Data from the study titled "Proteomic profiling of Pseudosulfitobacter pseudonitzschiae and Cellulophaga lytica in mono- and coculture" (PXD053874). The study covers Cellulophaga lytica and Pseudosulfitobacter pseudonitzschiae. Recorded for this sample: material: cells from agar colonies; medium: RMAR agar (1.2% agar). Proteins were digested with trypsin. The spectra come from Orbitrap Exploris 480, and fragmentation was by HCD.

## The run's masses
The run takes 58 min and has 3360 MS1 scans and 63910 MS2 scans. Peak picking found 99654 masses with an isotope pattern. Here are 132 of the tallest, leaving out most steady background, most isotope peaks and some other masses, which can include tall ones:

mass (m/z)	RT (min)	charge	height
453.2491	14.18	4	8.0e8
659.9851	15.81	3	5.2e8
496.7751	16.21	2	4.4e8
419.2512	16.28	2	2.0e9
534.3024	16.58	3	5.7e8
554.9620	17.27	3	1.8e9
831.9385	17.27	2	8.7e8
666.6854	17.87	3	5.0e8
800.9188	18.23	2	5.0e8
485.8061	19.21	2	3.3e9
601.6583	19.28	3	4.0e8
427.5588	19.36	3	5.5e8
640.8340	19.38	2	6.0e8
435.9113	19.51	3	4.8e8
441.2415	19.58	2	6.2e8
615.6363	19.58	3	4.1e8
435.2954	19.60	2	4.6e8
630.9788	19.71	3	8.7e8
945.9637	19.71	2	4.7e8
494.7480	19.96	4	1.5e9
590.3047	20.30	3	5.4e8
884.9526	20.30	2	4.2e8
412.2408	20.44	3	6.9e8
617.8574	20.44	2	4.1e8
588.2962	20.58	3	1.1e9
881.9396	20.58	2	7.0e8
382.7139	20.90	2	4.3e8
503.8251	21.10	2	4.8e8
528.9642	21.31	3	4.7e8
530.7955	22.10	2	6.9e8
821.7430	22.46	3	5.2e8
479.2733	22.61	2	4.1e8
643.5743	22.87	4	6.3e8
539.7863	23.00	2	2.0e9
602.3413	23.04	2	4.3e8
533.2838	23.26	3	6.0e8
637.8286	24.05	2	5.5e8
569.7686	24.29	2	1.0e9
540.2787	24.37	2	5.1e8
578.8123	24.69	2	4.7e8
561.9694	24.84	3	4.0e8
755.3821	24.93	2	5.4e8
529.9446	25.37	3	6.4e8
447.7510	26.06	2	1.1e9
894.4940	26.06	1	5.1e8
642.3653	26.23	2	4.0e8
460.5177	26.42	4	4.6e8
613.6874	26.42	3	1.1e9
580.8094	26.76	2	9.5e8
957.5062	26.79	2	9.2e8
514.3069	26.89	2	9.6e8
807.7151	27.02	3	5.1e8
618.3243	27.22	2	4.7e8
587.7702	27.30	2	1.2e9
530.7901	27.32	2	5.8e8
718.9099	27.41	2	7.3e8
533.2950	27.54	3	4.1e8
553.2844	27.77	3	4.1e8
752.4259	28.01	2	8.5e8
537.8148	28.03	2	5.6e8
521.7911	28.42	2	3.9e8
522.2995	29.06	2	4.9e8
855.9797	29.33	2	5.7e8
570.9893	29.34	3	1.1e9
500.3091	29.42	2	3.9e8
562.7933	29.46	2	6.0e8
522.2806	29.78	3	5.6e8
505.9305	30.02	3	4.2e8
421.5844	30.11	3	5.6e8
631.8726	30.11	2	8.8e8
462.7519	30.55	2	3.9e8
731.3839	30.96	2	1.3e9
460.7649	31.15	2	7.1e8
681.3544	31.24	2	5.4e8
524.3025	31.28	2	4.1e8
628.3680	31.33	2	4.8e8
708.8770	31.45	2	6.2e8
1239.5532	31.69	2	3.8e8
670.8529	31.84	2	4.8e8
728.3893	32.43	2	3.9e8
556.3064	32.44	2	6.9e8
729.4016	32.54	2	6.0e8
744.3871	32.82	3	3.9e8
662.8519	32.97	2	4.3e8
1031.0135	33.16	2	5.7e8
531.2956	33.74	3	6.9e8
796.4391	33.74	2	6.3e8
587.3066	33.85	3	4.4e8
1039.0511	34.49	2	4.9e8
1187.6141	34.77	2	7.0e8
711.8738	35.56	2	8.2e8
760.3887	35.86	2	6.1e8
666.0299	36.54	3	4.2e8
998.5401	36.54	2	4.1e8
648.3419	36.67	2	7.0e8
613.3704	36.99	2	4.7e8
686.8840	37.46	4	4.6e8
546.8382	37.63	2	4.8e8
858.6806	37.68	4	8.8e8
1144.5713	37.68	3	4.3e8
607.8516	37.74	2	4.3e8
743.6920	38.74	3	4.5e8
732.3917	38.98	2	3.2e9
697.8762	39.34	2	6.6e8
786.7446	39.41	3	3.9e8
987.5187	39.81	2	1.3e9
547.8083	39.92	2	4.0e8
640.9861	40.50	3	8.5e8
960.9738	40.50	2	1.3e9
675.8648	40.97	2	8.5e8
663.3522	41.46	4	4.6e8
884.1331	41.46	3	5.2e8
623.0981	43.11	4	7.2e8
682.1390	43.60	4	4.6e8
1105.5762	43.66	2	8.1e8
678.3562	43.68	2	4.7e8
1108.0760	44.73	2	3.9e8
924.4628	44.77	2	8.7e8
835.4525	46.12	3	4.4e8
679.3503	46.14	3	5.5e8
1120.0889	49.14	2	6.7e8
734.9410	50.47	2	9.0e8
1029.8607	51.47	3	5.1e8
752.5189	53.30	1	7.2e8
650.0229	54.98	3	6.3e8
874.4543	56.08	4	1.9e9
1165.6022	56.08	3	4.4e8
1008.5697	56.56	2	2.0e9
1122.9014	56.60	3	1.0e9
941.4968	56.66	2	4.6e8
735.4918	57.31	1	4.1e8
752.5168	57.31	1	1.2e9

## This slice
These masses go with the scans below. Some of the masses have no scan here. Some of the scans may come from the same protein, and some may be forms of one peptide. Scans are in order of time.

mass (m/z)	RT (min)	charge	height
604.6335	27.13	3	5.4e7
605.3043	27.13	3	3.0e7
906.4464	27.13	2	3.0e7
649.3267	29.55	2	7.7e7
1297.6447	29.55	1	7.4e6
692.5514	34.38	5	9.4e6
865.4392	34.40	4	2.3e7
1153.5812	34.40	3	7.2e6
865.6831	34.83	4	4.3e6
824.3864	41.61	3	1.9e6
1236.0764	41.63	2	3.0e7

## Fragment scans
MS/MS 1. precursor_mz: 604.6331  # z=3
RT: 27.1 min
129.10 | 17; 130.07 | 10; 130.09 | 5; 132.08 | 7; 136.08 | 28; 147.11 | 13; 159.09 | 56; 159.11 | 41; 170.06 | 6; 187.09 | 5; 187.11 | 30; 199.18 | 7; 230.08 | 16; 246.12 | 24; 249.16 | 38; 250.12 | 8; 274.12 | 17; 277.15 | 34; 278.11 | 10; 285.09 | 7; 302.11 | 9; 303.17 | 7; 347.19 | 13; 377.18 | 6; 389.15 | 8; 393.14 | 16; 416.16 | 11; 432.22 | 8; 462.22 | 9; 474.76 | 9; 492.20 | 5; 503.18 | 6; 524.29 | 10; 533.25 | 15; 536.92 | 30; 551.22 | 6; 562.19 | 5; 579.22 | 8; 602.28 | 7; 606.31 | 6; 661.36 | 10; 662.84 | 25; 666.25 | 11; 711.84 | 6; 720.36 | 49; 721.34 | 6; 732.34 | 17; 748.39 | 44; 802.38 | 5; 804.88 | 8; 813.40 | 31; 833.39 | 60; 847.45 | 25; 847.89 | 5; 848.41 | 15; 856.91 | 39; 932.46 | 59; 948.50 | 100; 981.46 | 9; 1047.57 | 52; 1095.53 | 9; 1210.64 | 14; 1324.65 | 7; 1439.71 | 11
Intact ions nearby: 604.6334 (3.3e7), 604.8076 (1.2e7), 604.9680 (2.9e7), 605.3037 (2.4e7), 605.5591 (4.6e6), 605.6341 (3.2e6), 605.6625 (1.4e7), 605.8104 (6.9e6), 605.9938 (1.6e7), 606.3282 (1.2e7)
Rank 1: VSWDNYVTVSKADAEK
Probability: 0.99
Other possibilities: none
From: 4Fe-4S ferredoxin iron-sulfur binding domain-containing protein (Celly_1857, F0RCI3)
Ion assignments: 129.10: y1-H2O; 130.07: y2-NH3 2+; 130.09: y1-NH3; 136.08: Imm-Y; 147.11: y1; 159.09: Imm-W; 159.11: a2; 187.11: b2; 230.08: DN internal; 246.12: SW-CO internal; 250.12: NY-CO internal; 274.12: SW internal; 278.11: NY internal; 302.11: WD internal; 347.19: y3; 389.15: SWD internal; 393.14: DNY internal; 416.16: WDN internal; 462.22: y4; 474.76: y9 2+; 524.29: y10 2+; 533.25: y5; 579.22: WDNY internal; 661.36: y6; 662.84: y12 2+; 711.84: y13-NH3 2+; 720.36: y13 2+; 748.39: y7; 804.88: y14-NH3 2+; 813.40: y14 2+; 833.39: b15 2+; 847.45: y8; 856.91: y15 2+; 948.50: y9; 1047.57: y10; 1210.64: y11; 1439.71: y13
Another precursor seems to contribute: LYVTEWNQR, charge 2, m/z 604.81; its peaks: 277.15: b2; 606.31: b5; 732.34: y5; 932.46: y7; 1095.53: y8

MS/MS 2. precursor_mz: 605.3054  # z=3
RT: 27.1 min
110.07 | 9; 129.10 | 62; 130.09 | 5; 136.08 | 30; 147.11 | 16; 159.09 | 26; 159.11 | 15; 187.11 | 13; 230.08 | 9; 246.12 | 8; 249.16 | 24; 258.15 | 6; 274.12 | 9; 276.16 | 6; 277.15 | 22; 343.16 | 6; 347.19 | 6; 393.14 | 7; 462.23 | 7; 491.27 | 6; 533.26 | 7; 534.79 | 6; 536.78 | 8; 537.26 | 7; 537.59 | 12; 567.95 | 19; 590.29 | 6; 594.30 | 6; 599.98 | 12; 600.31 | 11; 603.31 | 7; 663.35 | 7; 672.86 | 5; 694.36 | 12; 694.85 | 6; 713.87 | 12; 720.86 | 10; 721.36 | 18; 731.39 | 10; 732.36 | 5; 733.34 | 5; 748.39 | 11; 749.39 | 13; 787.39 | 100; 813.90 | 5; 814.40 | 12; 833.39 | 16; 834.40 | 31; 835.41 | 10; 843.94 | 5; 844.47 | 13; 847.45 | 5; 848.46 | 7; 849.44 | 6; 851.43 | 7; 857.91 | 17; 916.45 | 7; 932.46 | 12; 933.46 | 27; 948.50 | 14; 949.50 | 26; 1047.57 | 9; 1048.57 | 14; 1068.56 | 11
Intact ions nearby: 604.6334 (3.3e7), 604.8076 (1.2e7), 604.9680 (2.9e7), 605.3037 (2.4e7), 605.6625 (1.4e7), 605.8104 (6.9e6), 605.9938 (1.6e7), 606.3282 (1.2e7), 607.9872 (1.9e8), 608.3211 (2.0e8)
Rank 1: VSWDNYVTVSKADAEK as its M+2 isotope
Probability: 0.98
Other possibilities: none
From: 4Fe-4S ferredoxin iron-sulfur binding domain-containing protein (Celly_1857, F0RCI3)
Ion assignments: 129.10: y1-H2O; 130.09: y1-NH3; 136.08: Imm-Y; 147.11: y1; 159.09: Imm-W; 159.11: a2; 187.11: b2; 258.15: y2-H2O; 276.16: y2; 347.19: y3; 393.14: DNY internal; 462.23: y4; 533.26: y5; 733.34: b13 2+; 748.39: y7; 749.39: y7 isotope; 833.39: b15 2+; 847.45: y8; 848.46: y8 isotope; 948.50: y9; 949.50: y9 isotope; 1047.57: y10; 1048.57: y10 isotope

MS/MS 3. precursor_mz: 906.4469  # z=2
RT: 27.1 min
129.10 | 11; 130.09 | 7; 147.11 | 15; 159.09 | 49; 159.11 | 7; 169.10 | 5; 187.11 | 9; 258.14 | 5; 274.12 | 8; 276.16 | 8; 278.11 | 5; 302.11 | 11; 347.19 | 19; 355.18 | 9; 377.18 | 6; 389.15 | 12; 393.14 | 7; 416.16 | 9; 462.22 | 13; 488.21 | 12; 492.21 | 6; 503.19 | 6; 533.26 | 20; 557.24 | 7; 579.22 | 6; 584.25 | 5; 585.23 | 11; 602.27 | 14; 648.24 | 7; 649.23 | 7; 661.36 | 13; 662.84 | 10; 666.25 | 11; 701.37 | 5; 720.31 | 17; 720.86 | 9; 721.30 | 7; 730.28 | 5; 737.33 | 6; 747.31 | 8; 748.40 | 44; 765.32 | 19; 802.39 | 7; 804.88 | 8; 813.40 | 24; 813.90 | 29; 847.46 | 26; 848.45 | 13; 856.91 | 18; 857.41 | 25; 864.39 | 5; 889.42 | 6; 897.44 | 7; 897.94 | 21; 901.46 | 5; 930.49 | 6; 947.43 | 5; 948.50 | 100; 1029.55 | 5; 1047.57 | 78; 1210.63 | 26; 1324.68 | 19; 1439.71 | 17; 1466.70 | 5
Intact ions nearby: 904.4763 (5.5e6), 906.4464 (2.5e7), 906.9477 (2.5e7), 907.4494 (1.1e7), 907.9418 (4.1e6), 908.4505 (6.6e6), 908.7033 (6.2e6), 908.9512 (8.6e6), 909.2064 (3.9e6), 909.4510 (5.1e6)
Same neutral mass as scan 1, at another charge and at about the same time. Shared peaks include that scan's y8, y9, y10, y11, y12 2+, y13, y14 2+ and y15 2+.
Rank 1: VSWDNYVTVSKADAEK
Probability: 0.99
Other possibilities: none
From: 4Fe-4S ferredoxin iron-sulfur binding domain-containing protein (Celly_1857, F0RCI3)
Ion assignments: 129.10: y1-H2O; 130.09: y1-NH3; 147.11: y1; 159.09: Imm-W; 159.11: a2; 169.10: b2-H2O; 187.11: b2; 258.14: y2-H2O; 274.12: SW internal; 276.16: y2; 278.11: NY internal; 302.11: WD internal; 347.19: y3; 355.18: b3-H2O; 377.18: NYV internal; 389.15: SWD internal; 393.14: DNY internal; 416.16: WDN internal; 462.22: y4; 488.21: b4; 492.21: DNYV internal; 503.19: SWDN internal; 533.26: y5; 579.22: WDNY internal; 584.25: b5-H2O; 585.23: b5-NH3; 662.84: y12 2+; 737.33: a6; 747.31: b6-H2O; 765.32: b6; 804.88: y14-NH3 2+; 813.40: y14 2+; 813.90: y14 2+ isotope; 847.46: y8; 856.91: y15 2+; 857.41: y15 2+ isotope; 864.39: b7; 897.44: prec-H2O 2+; 897.94: prec-NH3 2+; 930.49: y9-H2O; 947.43: b8-H2O; 948.50: y9; 1029.55: y10-H2O; 1047.57: y10; 1210.63: y11; 1324.68: y12; 1439.71: y13

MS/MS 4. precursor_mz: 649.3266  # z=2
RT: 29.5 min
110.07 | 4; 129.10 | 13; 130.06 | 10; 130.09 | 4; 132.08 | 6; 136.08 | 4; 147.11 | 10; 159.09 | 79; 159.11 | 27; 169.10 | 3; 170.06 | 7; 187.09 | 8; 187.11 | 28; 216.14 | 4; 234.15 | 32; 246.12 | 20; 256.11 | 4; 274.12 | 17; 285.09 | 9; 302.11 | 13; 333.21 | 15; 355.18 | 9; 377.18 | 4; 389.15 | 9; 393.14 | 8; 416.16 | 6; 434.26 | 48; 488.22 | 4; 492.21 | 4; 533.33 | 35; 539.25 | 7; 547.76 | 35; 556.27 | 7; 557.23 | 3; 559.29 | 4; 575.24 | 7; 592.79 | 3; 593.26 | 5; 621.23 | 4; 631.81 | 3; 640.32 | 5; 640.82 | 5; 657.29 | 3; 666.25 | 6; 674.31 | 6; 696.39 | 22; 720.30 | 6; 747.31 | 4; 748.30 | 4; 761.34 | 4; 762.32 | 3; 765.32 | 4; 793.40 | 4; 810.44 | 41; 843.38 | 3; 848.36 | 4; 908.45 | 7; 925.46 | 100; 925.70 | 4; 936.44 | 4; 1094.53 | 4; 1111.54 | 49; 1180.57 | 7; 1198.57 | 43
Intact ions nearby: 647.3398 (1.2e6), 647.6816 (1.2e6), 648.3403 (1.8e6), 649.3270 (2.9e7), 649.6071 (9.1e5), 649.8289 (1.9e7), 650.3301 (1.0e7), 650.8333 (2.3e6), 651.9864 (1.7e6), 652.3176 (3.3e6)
Relative to scan 1, this peptide measures about 514.24 Da lighter. Shared peaks include scan 1's b2 and y1. Shifted by that mass: scan 1's y7 to 234.15 (y2 here), y8 to 333.21 (y3 here), y9 to 434.26 (y4 here), y10 to 533.33 (y5 here), y11 to 696.39 (y6 here).
Rank 1: VSWDNYVTVSK
Probability: 0.99
Other possibilities: none
From: 4Fe-4S ferredoxin iron-sulfur binding domain-containing protein (Celly_1857, F0RCI3)
Ion assignments: 129.10: y1-H2O; 130.09: y1-NH3; 136.08: Imm-Y; 147.11: y1; 159.09: Imm-W; 159.11: a2; 169.10: b2-H2O; 187.11: b2; 216.14: y2-H2O; 234.15: y2; 246.12: SW-CO internal; 256.11: SW-H2O internal; 274.12: SW internal; 302.11: WD internal; 333.21: y3; 355.18: b3-H2O; 377.18: NYV internal; 389.15: SWD internal; 416.16: WDN internal; 434.26: y4; 488.22: b4; 492.21: DNYV internal; 533.33: y5; 547.76: y9-NH3 2+; 556.27: y9 2+; 640.32: prec-H2O 2+; 640.82: prec-H2O 2+ isotope; 696.39: y6; 747.31: b6-H2O; 748.30: b6-NH3; 765.32: b6; 810.44: y7; 908.45: y8-NH3; 925.46: y8; 1111.54: y9; 1180.57: y10-H2O; 1198.57: y10

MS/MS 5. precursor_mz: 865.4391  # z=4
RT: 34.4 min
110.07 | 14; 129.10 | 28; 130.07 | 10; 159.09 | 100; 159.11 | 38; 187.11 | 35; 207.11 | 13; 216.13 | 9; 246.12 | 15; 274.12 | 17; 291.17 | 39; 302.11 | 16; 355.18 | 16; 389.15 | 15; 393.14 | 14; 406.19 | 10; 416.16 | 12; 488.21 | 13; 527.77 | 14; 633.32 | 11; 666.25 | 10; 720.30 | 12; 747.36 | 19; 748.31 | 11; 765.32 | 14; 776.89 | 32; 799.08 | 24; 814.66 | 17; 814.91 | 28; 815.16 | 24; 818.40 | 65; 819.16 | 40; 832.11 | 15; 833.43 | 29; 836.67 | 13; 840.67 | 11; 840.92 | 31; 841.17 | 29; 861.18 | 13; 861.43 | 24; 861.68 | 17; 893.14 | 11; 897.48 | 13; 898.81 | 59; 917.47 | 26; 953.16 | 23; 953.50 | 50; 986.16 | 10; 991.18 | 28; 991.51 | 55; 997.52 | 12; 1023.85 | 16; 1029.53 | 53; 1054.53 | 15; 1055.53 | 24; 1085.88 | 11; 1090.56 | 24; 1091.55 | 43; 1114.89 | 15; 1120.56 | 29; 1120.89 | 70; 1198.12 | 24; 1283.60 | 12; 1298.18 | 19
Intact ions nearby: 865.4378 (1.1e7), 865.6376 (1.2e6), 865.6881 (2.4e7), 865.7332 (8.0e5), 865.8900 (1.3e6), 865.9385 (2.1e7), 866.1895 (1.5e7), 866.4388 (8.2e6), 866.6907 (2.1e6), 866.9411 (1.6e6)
Relative to scan 3, the neutral mass is about 1646.85 Da heavier. The peaks in common include that scan's b2, b4 and b6.
Rank 1: VSWDNYVTVSKADAEKLGLVNDHVANGGLDGSK
Probability: 0.99
Other possibilities: none
From: 4Fe-4S ferredoxin iron-sulfur binding domain-containing protein (Celly_1857, F0RCI3)
Ion assignments: 110.07: Imm-H; 129.10: y1-H2O; 159.09: Imm-W; 159.11: a2; 187.11: b2; 216.13: y2-H2O; 246.12: SW-CO internal; 274.12: SW internal; 291.17: y3; 302.11: WD internal; 355.18: b3-H2O; 389.15: SWD internal; 393.14: DNY internal; 406.19: y4; 416.16: WDN internal; 488.21: b4; 527.77: y11 2+; 633.32: y7; 747.36: y8; 765.32: b6; 776.89: y16 2+; 799.08: y24 3+; 818.40: y9; 832.11: y25 3+; 833.43: y17 2+; 840.67: y32 4+; 840.92: y32 4+ isotope; 841.17: y32 4+ 2nd isotope; 861.18: prec-NH3 4+; 861.43: prec-NH3 4+ isotope; 861.68: prec-NH3 4+ 2nd isotope; 897.48: y18 2+; 898.81: y27 3+; 917.47: y10; 953.16: y28 3+; 953.50: y19-NH3 2+; 991.18: y29 3+; 991.51: y29 3+ isotope; 997.52: y20 2+; 1029.53: y30 3+; 1054.53: y11; 1090.56: y22 2+; 1091.55: y31 3+; 1120.56: y32 3+; 1120.89: y32 3+ isotope; 1198.12: y24 2+; 1283.60: y13; 1298.18: y26 2+

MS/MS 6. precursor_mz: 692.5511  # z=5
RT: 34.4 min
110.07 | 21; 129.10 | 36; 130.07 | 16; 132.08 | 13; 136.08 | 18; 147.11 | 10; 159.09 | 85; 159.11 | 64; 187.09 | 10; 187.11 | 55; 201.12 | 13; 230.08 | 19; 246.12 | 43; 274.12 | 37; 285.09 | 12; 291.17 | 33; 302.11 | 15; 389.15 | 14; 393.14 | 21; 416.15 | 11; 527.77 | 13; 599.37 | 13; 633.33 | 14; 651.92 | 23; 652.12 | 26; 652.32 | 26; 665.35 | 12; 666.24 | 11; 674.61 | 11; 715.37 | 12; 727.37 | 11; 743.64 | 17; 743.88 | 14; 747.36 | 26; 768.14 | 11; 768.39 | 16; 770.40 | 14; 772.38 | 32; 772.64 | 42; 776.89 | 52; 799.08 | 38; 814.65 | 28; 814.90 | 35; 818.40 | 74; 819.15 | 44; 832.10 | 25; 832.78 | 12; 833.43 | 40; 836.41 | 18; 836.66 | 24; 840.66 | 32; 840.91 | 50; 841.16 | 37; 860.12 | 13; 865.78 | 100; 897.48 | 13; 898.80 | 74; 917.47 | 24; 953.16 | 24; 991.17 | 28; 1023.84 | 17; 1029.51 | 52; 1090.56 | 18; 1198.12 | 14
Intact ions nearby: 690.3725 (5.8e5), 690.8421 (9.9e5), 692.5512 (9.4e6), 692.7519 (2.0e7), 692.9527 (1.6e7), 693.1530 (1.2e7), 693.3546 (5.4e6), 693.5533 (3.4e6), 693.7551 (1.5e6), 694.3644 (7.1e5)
Same neutral mass as scan 5, at another charge and at about the same time. Recurring here: that scan's y22 2+, y24 2+, y24 3+, y25 3+, y27 3+, y28 3+, y29 3+ and y30 3+.
Rank 1: VSWDNYVTVSKADAEKLGLVNDHVANGGLDGSK
Probability: 0.99
Other possibilities: none
From: 4Fe-4S ferredoxin iron-sulfur binding domain-containing protein (Celly_1857, F0RCI3)
Ion assignments: 110.07: Imm-H; 129.10: y1-H2O; 136.08: Imm-Y; 147.11: y1; 159.09: Imm-W; 159.11: a2; 187.11: b2; 201.12: VT internal; 230.08: DN internal; 246.12: SW-CO internal; 274.12: SW internal; 291.17: y3; 302.11: WD internal; 389.15: SWD internal; 393.14: DNY internal; 416.15: WDN internal; 527.77: y11 2+; 633.33: y7; 665.35: y20 3+; 727.37: y22 3+; 747.36: y8; 768.39: y16-NH3 2+; 776.89: y16 2+; 799.08: y24 3+; 818.40: y9; 832.10: y25 3+; 833.43: y17 2+; 865.78: y26 3+; 897.48: y18 2+; 898.80: y27 3+; 917.47: y10; 953.16: y28 3+; 991.17: y29 3+; 1029.51: y30 3+; 1090.56: y22 2+; 1198.12: y24 2+

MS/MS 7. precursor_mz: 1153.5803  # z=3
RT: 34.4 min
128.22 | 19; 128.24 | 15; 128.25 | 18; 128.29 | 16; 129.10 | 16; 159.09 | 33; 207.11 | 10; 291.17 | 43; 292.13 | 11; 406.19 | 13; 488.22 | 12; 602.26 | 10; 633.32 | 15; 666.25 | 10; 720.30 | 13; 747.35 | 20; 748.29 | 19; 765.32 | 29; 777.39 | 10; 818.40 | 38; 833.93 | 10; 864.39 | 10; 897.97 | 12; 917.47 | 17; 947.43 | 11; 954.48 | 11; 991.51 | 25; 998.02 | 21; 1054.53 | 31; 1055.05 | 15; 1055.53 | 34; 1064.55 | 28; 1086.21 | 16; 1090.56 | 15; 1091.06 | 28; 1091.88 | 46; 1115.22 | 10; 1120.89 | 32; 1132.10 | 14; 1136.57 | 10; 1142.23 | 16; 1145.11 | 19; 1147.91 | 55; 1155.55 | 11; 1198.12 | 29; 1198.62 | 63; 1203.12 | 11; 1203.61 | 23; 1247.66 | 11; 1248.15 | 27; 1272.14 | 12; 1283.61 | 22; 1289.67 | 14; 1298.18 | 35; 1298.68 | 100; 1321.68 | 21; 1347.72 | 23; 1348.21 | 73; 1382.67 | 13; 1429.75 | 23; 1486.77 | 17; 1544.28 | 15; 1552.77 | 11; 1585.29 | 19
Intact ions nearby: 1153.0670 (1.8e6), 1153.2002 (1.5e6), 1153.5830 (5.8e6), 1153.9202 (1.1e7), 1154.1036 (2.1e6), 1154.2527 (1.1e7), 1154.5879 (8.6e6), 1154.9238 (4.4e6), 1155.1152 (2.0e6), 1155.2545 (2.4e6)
Same neutral mass as scan 6, at another charge and at about the same time. Shared peaks include scan 6's y3, y7, y9, y10, y22 2+ and y24 2+.
Rank 1: VSWDNYVTVSKADAEKLGLVNDHVANGGLDGSK
Probability: 0.99
Other possibilities: none
From: 4Fe-4S ferredoxin iron-sulfur binding domain-containing protein (Celly_1857, F0RCI3)
Ion assignments: 129.10: y1-H2O; 159.09: Imm-W; 291.17: y3; 406.19: y4; 488.22: b4; 602.26: b5; 633.32: y7; 748.29: b6-NH3; 765.32: b6; 818.40: y9; 864.39: b7; 917.47: y10; 947.43: b8-H2O; 1054.53: y11; 1055.05: y21 2+; 1055.53: y11 isotope; 1090.56: y22 2+; 1091.06: y22 2+ isotope; 1136.57: b21-H2O 2+; 1147.91: prec-NH3 3+; 1198.12: y24 2+; 1198.62: y24 2+ isotope; 1203.12: b22 2+; 1203.61: b22 2+ isotope; 1247.66: y25 2+; 1283.61: y13; 1289.67: y26-NH3 2+; 1298.18: y26 2+; 1298.68: y26 2+ isotope; 1347.72: y27 2+; 1382.67: y14; 1552.77: y16

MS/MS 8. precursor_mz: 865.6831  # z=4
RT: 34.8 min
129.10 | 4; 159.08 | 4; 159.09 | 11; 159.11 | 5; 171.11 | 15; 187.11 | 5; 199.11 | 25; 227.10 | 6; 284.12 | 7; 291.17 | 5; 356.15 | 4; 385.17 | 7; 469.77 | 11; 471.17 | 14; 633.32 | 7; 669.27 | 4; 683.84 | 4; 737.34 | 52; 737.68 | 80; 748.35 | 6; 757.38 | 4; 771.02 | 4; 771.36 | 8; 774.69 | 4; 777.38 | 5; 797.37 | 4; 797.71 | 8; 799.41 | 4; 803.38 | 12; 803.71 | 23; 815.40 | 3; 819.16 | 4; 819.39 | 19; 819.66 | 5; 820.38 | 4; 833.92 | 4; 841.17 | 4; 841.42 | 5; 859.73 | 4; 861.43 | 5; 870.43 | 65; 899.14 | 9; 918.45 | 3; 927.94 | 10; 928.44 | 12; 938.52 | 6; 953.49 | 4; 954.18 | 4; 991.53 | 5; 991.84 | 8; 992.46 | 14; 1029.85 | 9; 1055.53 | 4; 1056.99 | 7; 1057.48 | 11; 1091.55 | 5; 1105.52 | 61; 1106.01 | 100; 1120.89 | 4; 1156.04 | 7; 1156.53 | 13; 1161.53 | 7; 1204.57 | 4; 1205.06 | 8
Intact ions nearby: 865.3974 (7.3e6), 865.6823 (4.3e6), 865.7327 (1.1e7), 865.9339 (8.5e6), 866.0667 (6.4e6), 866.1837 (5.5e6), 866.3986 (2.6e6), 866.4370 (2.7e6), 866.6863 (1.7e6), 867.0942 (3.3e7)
Compared with scan 5, the neutral mass is about 0.98 Da heavier. The peaks in common include that scan's b2, y3 and y7. Moved by the same mass, divided by the ion's charge: scan 5's y8 to 748.35, y9 to 819.39, y10 to 918.45, y11 to 1055.53, y16 2+ to 777.38.
Rank 1: VSWDNYVTVSKADAEKLGLVNDHVAN(+0.98)GGLDGSK
Probability: 0.90
Other possibilities: none
From: 4Fe-4S ferredoxin iron-sulfur binding domain-containing protein (Celly_1857, F0RCI3)
Ion assignments: 129.10: y1-H2O; 159.09: Imm-W; 159.11: a2; 187.11: b2; 291.17: y3; 633.32: y7; 748.35: y8; 777.38: y16 2+; 799.41: y24 3+; 819.16: y31 4+; 819.39: y9; 833.92: y17 2+; 861.43: prec-NH3 4+; 899.14: y27 3+; 918.45: y10; 953.49: y28 3+; 1029.85: y30 3+; 1055.53: y11; 1120.89: y32 3+

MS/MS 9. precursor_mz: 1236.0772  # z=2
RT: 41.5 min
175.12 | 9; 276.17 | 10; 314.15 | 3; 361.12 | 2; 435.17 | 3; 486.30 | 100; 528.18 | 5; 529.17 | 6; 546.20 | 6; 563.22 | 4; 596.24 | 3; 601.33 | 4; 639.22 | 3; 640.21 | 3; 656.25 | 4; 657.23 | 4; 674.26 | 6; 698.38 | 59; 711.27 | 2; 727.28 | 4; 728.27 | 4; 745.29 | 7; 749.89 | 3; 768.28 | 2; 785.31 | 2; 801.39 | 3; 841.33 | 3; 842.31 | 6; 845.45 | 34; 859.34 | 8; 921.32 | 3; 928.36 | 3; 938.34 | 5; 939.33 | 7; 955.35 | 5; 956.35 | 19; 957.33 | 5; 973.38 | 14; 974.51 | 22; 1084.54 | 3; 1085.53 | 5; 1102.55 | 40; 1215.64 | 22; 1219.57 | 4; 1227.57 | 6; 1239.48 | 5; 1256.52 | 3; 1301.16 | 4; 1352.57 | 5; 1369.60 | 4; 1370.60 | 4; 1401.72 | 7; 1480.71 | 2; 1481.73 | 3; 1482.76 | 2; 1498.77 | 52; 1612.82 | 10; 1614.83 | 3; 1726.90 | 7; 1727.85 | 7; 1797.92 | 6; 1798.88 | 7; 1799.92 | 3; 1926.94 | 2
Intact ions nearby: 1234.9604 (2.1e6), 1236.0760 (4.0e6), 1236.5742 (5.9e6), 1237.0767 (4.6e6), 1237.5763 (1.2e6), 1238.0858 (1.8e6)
Rank 1: GMGDGQQANNPWLQEFPDPITR
Probability: 0.99
Other possibilities: none
From: 4Fe-4S ferredoxin iron-sulfur binding domain-containing protein (Celly_1857, F0RCI3)
Ion assignments: 175.12: y1; 276.17: y2; 314.15: GQQ internal; 361.12: b4; 486.30: y4; 528.18: b6-H2O; 529.17: b6-NH3; 546.20: b6; 601.33: y5; 656.25: b7-H2O; 657.23: b7-NH3; 674.26: b7; 698.38: y6; 727.28: b8-H2O; 728.27: b8-NH3; 745.29: b8; 749.89: y12 2+; 801.39: PWLQEF internal; 841.33: b9-H2O; 842.31: b9-NH3; 845.45: y7; 859.34: b9; 956.35: b10-NH3; 973.38: b10; 1084.54: y9-H2O; 1085.53: y9-NH3; 1102.55: y9; 1215.64: y10; 1227.57: prec-NH3 2+; 1239.48: b12-NH3; 1256.52: b12; 1352.57: b13-NH3; 1369.60: b13; 1370.60: b13 isotope; 1401.72: y11; 1481.73: y12-NH3; 1498.77: y12; 1612.82: y13

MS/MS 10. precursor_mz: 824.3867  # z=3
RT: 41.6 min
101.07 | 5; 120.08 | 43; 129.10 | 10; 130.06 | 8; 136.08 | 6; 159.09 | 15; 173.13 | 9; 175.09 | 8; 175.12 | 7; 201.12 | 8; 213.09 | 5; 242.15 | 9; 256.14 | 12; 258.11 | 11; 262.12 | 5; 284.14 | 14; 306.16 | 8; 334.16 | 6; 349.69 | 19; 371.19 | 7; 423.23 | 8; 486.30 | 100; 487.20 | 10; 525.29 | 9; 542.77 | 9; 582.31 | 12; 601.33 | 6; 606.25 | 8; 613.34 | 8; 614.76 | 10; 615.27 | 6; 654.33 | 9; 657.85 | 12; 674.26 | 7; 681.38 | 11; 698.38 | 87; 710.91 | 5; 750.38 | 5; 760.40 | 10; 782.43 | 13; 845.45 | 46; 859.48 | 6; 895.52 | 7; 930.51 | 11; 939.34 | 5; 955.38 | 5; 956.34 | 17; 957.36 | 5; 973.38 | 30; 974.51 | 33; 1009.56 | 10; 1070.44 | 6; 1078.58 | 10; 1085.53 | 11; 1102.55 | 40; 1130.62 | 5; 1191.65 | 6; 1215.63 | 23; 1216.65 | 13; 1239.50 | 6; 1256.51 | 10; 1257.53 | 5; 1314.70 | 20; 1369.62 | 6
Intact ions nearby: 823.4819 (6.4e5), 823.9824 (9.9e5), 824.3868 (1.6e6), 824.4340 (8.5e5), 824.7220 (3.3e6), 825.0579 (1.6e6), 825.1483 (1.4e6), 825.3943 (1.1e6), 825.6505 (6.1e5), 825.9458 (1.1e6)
The same neutral mass as scan 9, in a different charge state and at about the same time. Recurring here: scan 9's b12, y1, y4, y5, y6, y7, y9 and y10.
Rank 1: GMGDGQQANNPWLQEFPDPITR
Probability: 0.99
Other possibilities: none
From: 4Fe-4S ferredoxin iron-sulfur binding domain-containing protein (Celly_1857, F0RCI3)
Ion assignments: 101.07: Imm-Q; 120.08: Imm-F; 159.09: Imm-W; 175.12: y1; 213.09: PD internal; 242.15: LQ internal; 256.14: PW-CO internal; 258.11: QE internal; 284.14: PW internal; 349.69: y6 2+; 371.19: LQE internal; 423.23: y7 2+; 486.30: y4; 525.29: PWLQ internal; 542.77: y9-H2O 2+; 601.33: y5; 654.33: PWLQE internal; 674.26: b7; 698.38: y6; 845.45: y7; 955.38: b10-H2O; 973.38: b10; 1070.44: b11; 1085.53: y9-NH3; 1102.55: y9; 1215.63: y10; 1239.50: b12-NH3; 1256.51: b12

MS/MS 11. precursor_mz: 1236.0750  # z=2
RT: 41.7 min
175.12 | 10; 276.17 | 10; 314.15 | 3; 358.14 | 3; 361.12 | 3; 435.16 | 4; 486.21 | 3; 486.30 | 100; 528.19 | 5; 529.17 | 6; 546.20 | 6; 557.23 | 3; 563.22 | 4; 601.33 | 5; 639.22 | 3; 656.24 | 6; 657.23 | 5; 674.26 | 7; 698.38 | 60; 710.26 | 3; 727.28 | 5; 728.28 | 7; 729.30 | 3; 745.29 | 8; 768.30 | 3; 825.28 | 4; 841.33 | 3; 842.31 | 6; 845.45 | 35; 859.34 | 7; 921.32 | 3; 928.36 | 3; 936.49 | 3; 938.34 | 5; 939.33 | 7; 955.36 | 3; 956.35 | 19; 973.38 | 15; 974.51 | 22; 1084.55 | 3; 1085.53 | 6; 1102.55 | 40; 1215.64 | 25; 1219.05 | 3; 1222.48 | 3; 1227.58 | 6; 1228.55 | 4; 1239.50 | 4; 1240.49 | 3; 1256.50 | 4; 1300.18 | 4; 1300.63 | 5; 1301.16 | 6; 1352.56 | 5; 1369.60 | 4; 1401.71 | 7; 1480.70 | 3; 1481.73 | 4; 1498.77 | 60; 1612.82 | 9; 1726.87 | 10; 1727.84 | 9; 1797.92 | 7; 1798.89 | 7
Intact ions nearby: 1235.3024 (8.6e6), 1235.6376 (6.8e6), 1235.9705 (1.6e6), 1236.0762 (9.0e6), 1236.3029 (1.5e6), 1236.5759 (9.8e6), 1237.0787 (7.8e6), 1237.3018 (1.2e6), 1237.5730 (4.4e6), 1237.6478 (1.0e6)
Same neutral mass as scan 10, in a different charge state and at about the same time. Recurring here: that scan's b10, y1, y4, y5, y6, y7, y9 and y10.
Rank 1: GMGDGQQANNPWLQEFPDPITR
Probability: 0.99
Other possibilities: none
From: 4Fe-4S ferredoxin iron-sulfur binding domain-containing protein (Celly_1857, F0RCI3)
Ion assignments: 175.12: y1; 276.17: y2; 314.15: GQQ internal; 358.14: GDGQ internal; 361.12: b4; 486.30: y4; 528.19: b6-H2O; 529.17: b6-NH3; 546.20: b6; 601.33: y5; 656.24: b7-H2O; 657.23: b7-NH3; 674.26: b7; 698.38: y6; 727.28: b8-H2O; 745.29: b8; 841.33: b9-H2O; 842.31: b9-NH3; 845.45: y7; 859.34: b9; 956.35: b10-NH3; 973.38: b10; 1084.55: y9-H2O; 1085.53: y9-NH3; 1102.55: y9; 1215.64: y10; 1352.56: b13-NH3; 1369.60: b13; 1401.71: y11; 1481.73: y12-NH3; 1498.77: y12; 1612.82: y13; 1726.87: y14

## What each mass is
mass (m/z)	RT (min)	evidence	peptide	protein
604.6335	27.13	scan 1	VSWDNYVTVSKADAEK	4Fe-4S ferredoxin iron-sulfur binding domain-containing protein (F0RCI3)
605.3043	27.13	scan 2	VSWDNYVTVSKADAEK as its M+2 isotope	4Fe-4S ferredoxin iron-sulfur binding domain-containing protein (F0RCI3)
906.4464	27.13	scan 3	VSWDNYVTVSKADAEK	4Fe-4S ferredoxin iron-sulfur binding domain-containing protein (F0RCI3)
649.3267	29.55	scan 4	VSWDNYVTVSK	4Fe-4S ferredoxin iron-sulfur binding domain-containing protein (F0RCI3)
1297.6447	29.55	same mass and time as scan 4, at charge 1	VSWDNYVTVSK	4Fe-4S ferredoxin iron-sulfur binding domain-containing protein (F0RCI3)
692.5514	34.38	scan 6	VSWDNYVTVSKADAEKLGLVNDHVANGGLDGSK	4Fe-4S ferredoxin iron-sulfur binding domain-containing protein (F0RCI3)
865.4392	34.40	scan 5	VSWDNYVTVSKADAEKLGLVNDHVANGGLDGSK	4Fe-4S ferredoxin iron-sulfur binding domain-containing protein (F0RCI3)
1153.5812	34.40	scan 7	VSWDNYVTVSKADAEKLGLVNDHVANGGLDGSK	4Fe-4S ferredoxin iron-sulfur binding domain-containing protein (F0RCI3)
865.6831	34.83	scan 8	VSWDNYVTVSKADAEKLGLVNDHVAN(+0.98)GGLDGSK	4Fe-4S ferredoxin iron-sulfur binding domain-containing protein (F0RCI3)
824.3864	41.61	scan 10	GMGDGQQANNPWLQEFPDPITR	4Fe-4S ferredoxin iron-sulfur binding domain-containing protein (F0RCI3)
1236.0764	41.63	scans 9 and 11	GMGDGQQANNPWLQEFPDPITR	4Fe-4S ferredoxin iron-sulfur binding domain-containing protein (F0RCI3)

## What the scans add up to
- Scans 1, 2, 3, 4, 5, 6, 7, 8, 9, 10 and 11: 4 peptides of 4Fe-4S ferredoxin iron-sulfur binding domain-containing protein (Celly_1857, F0RCI3). These scans cover residues 582-636 of its 1041 residues.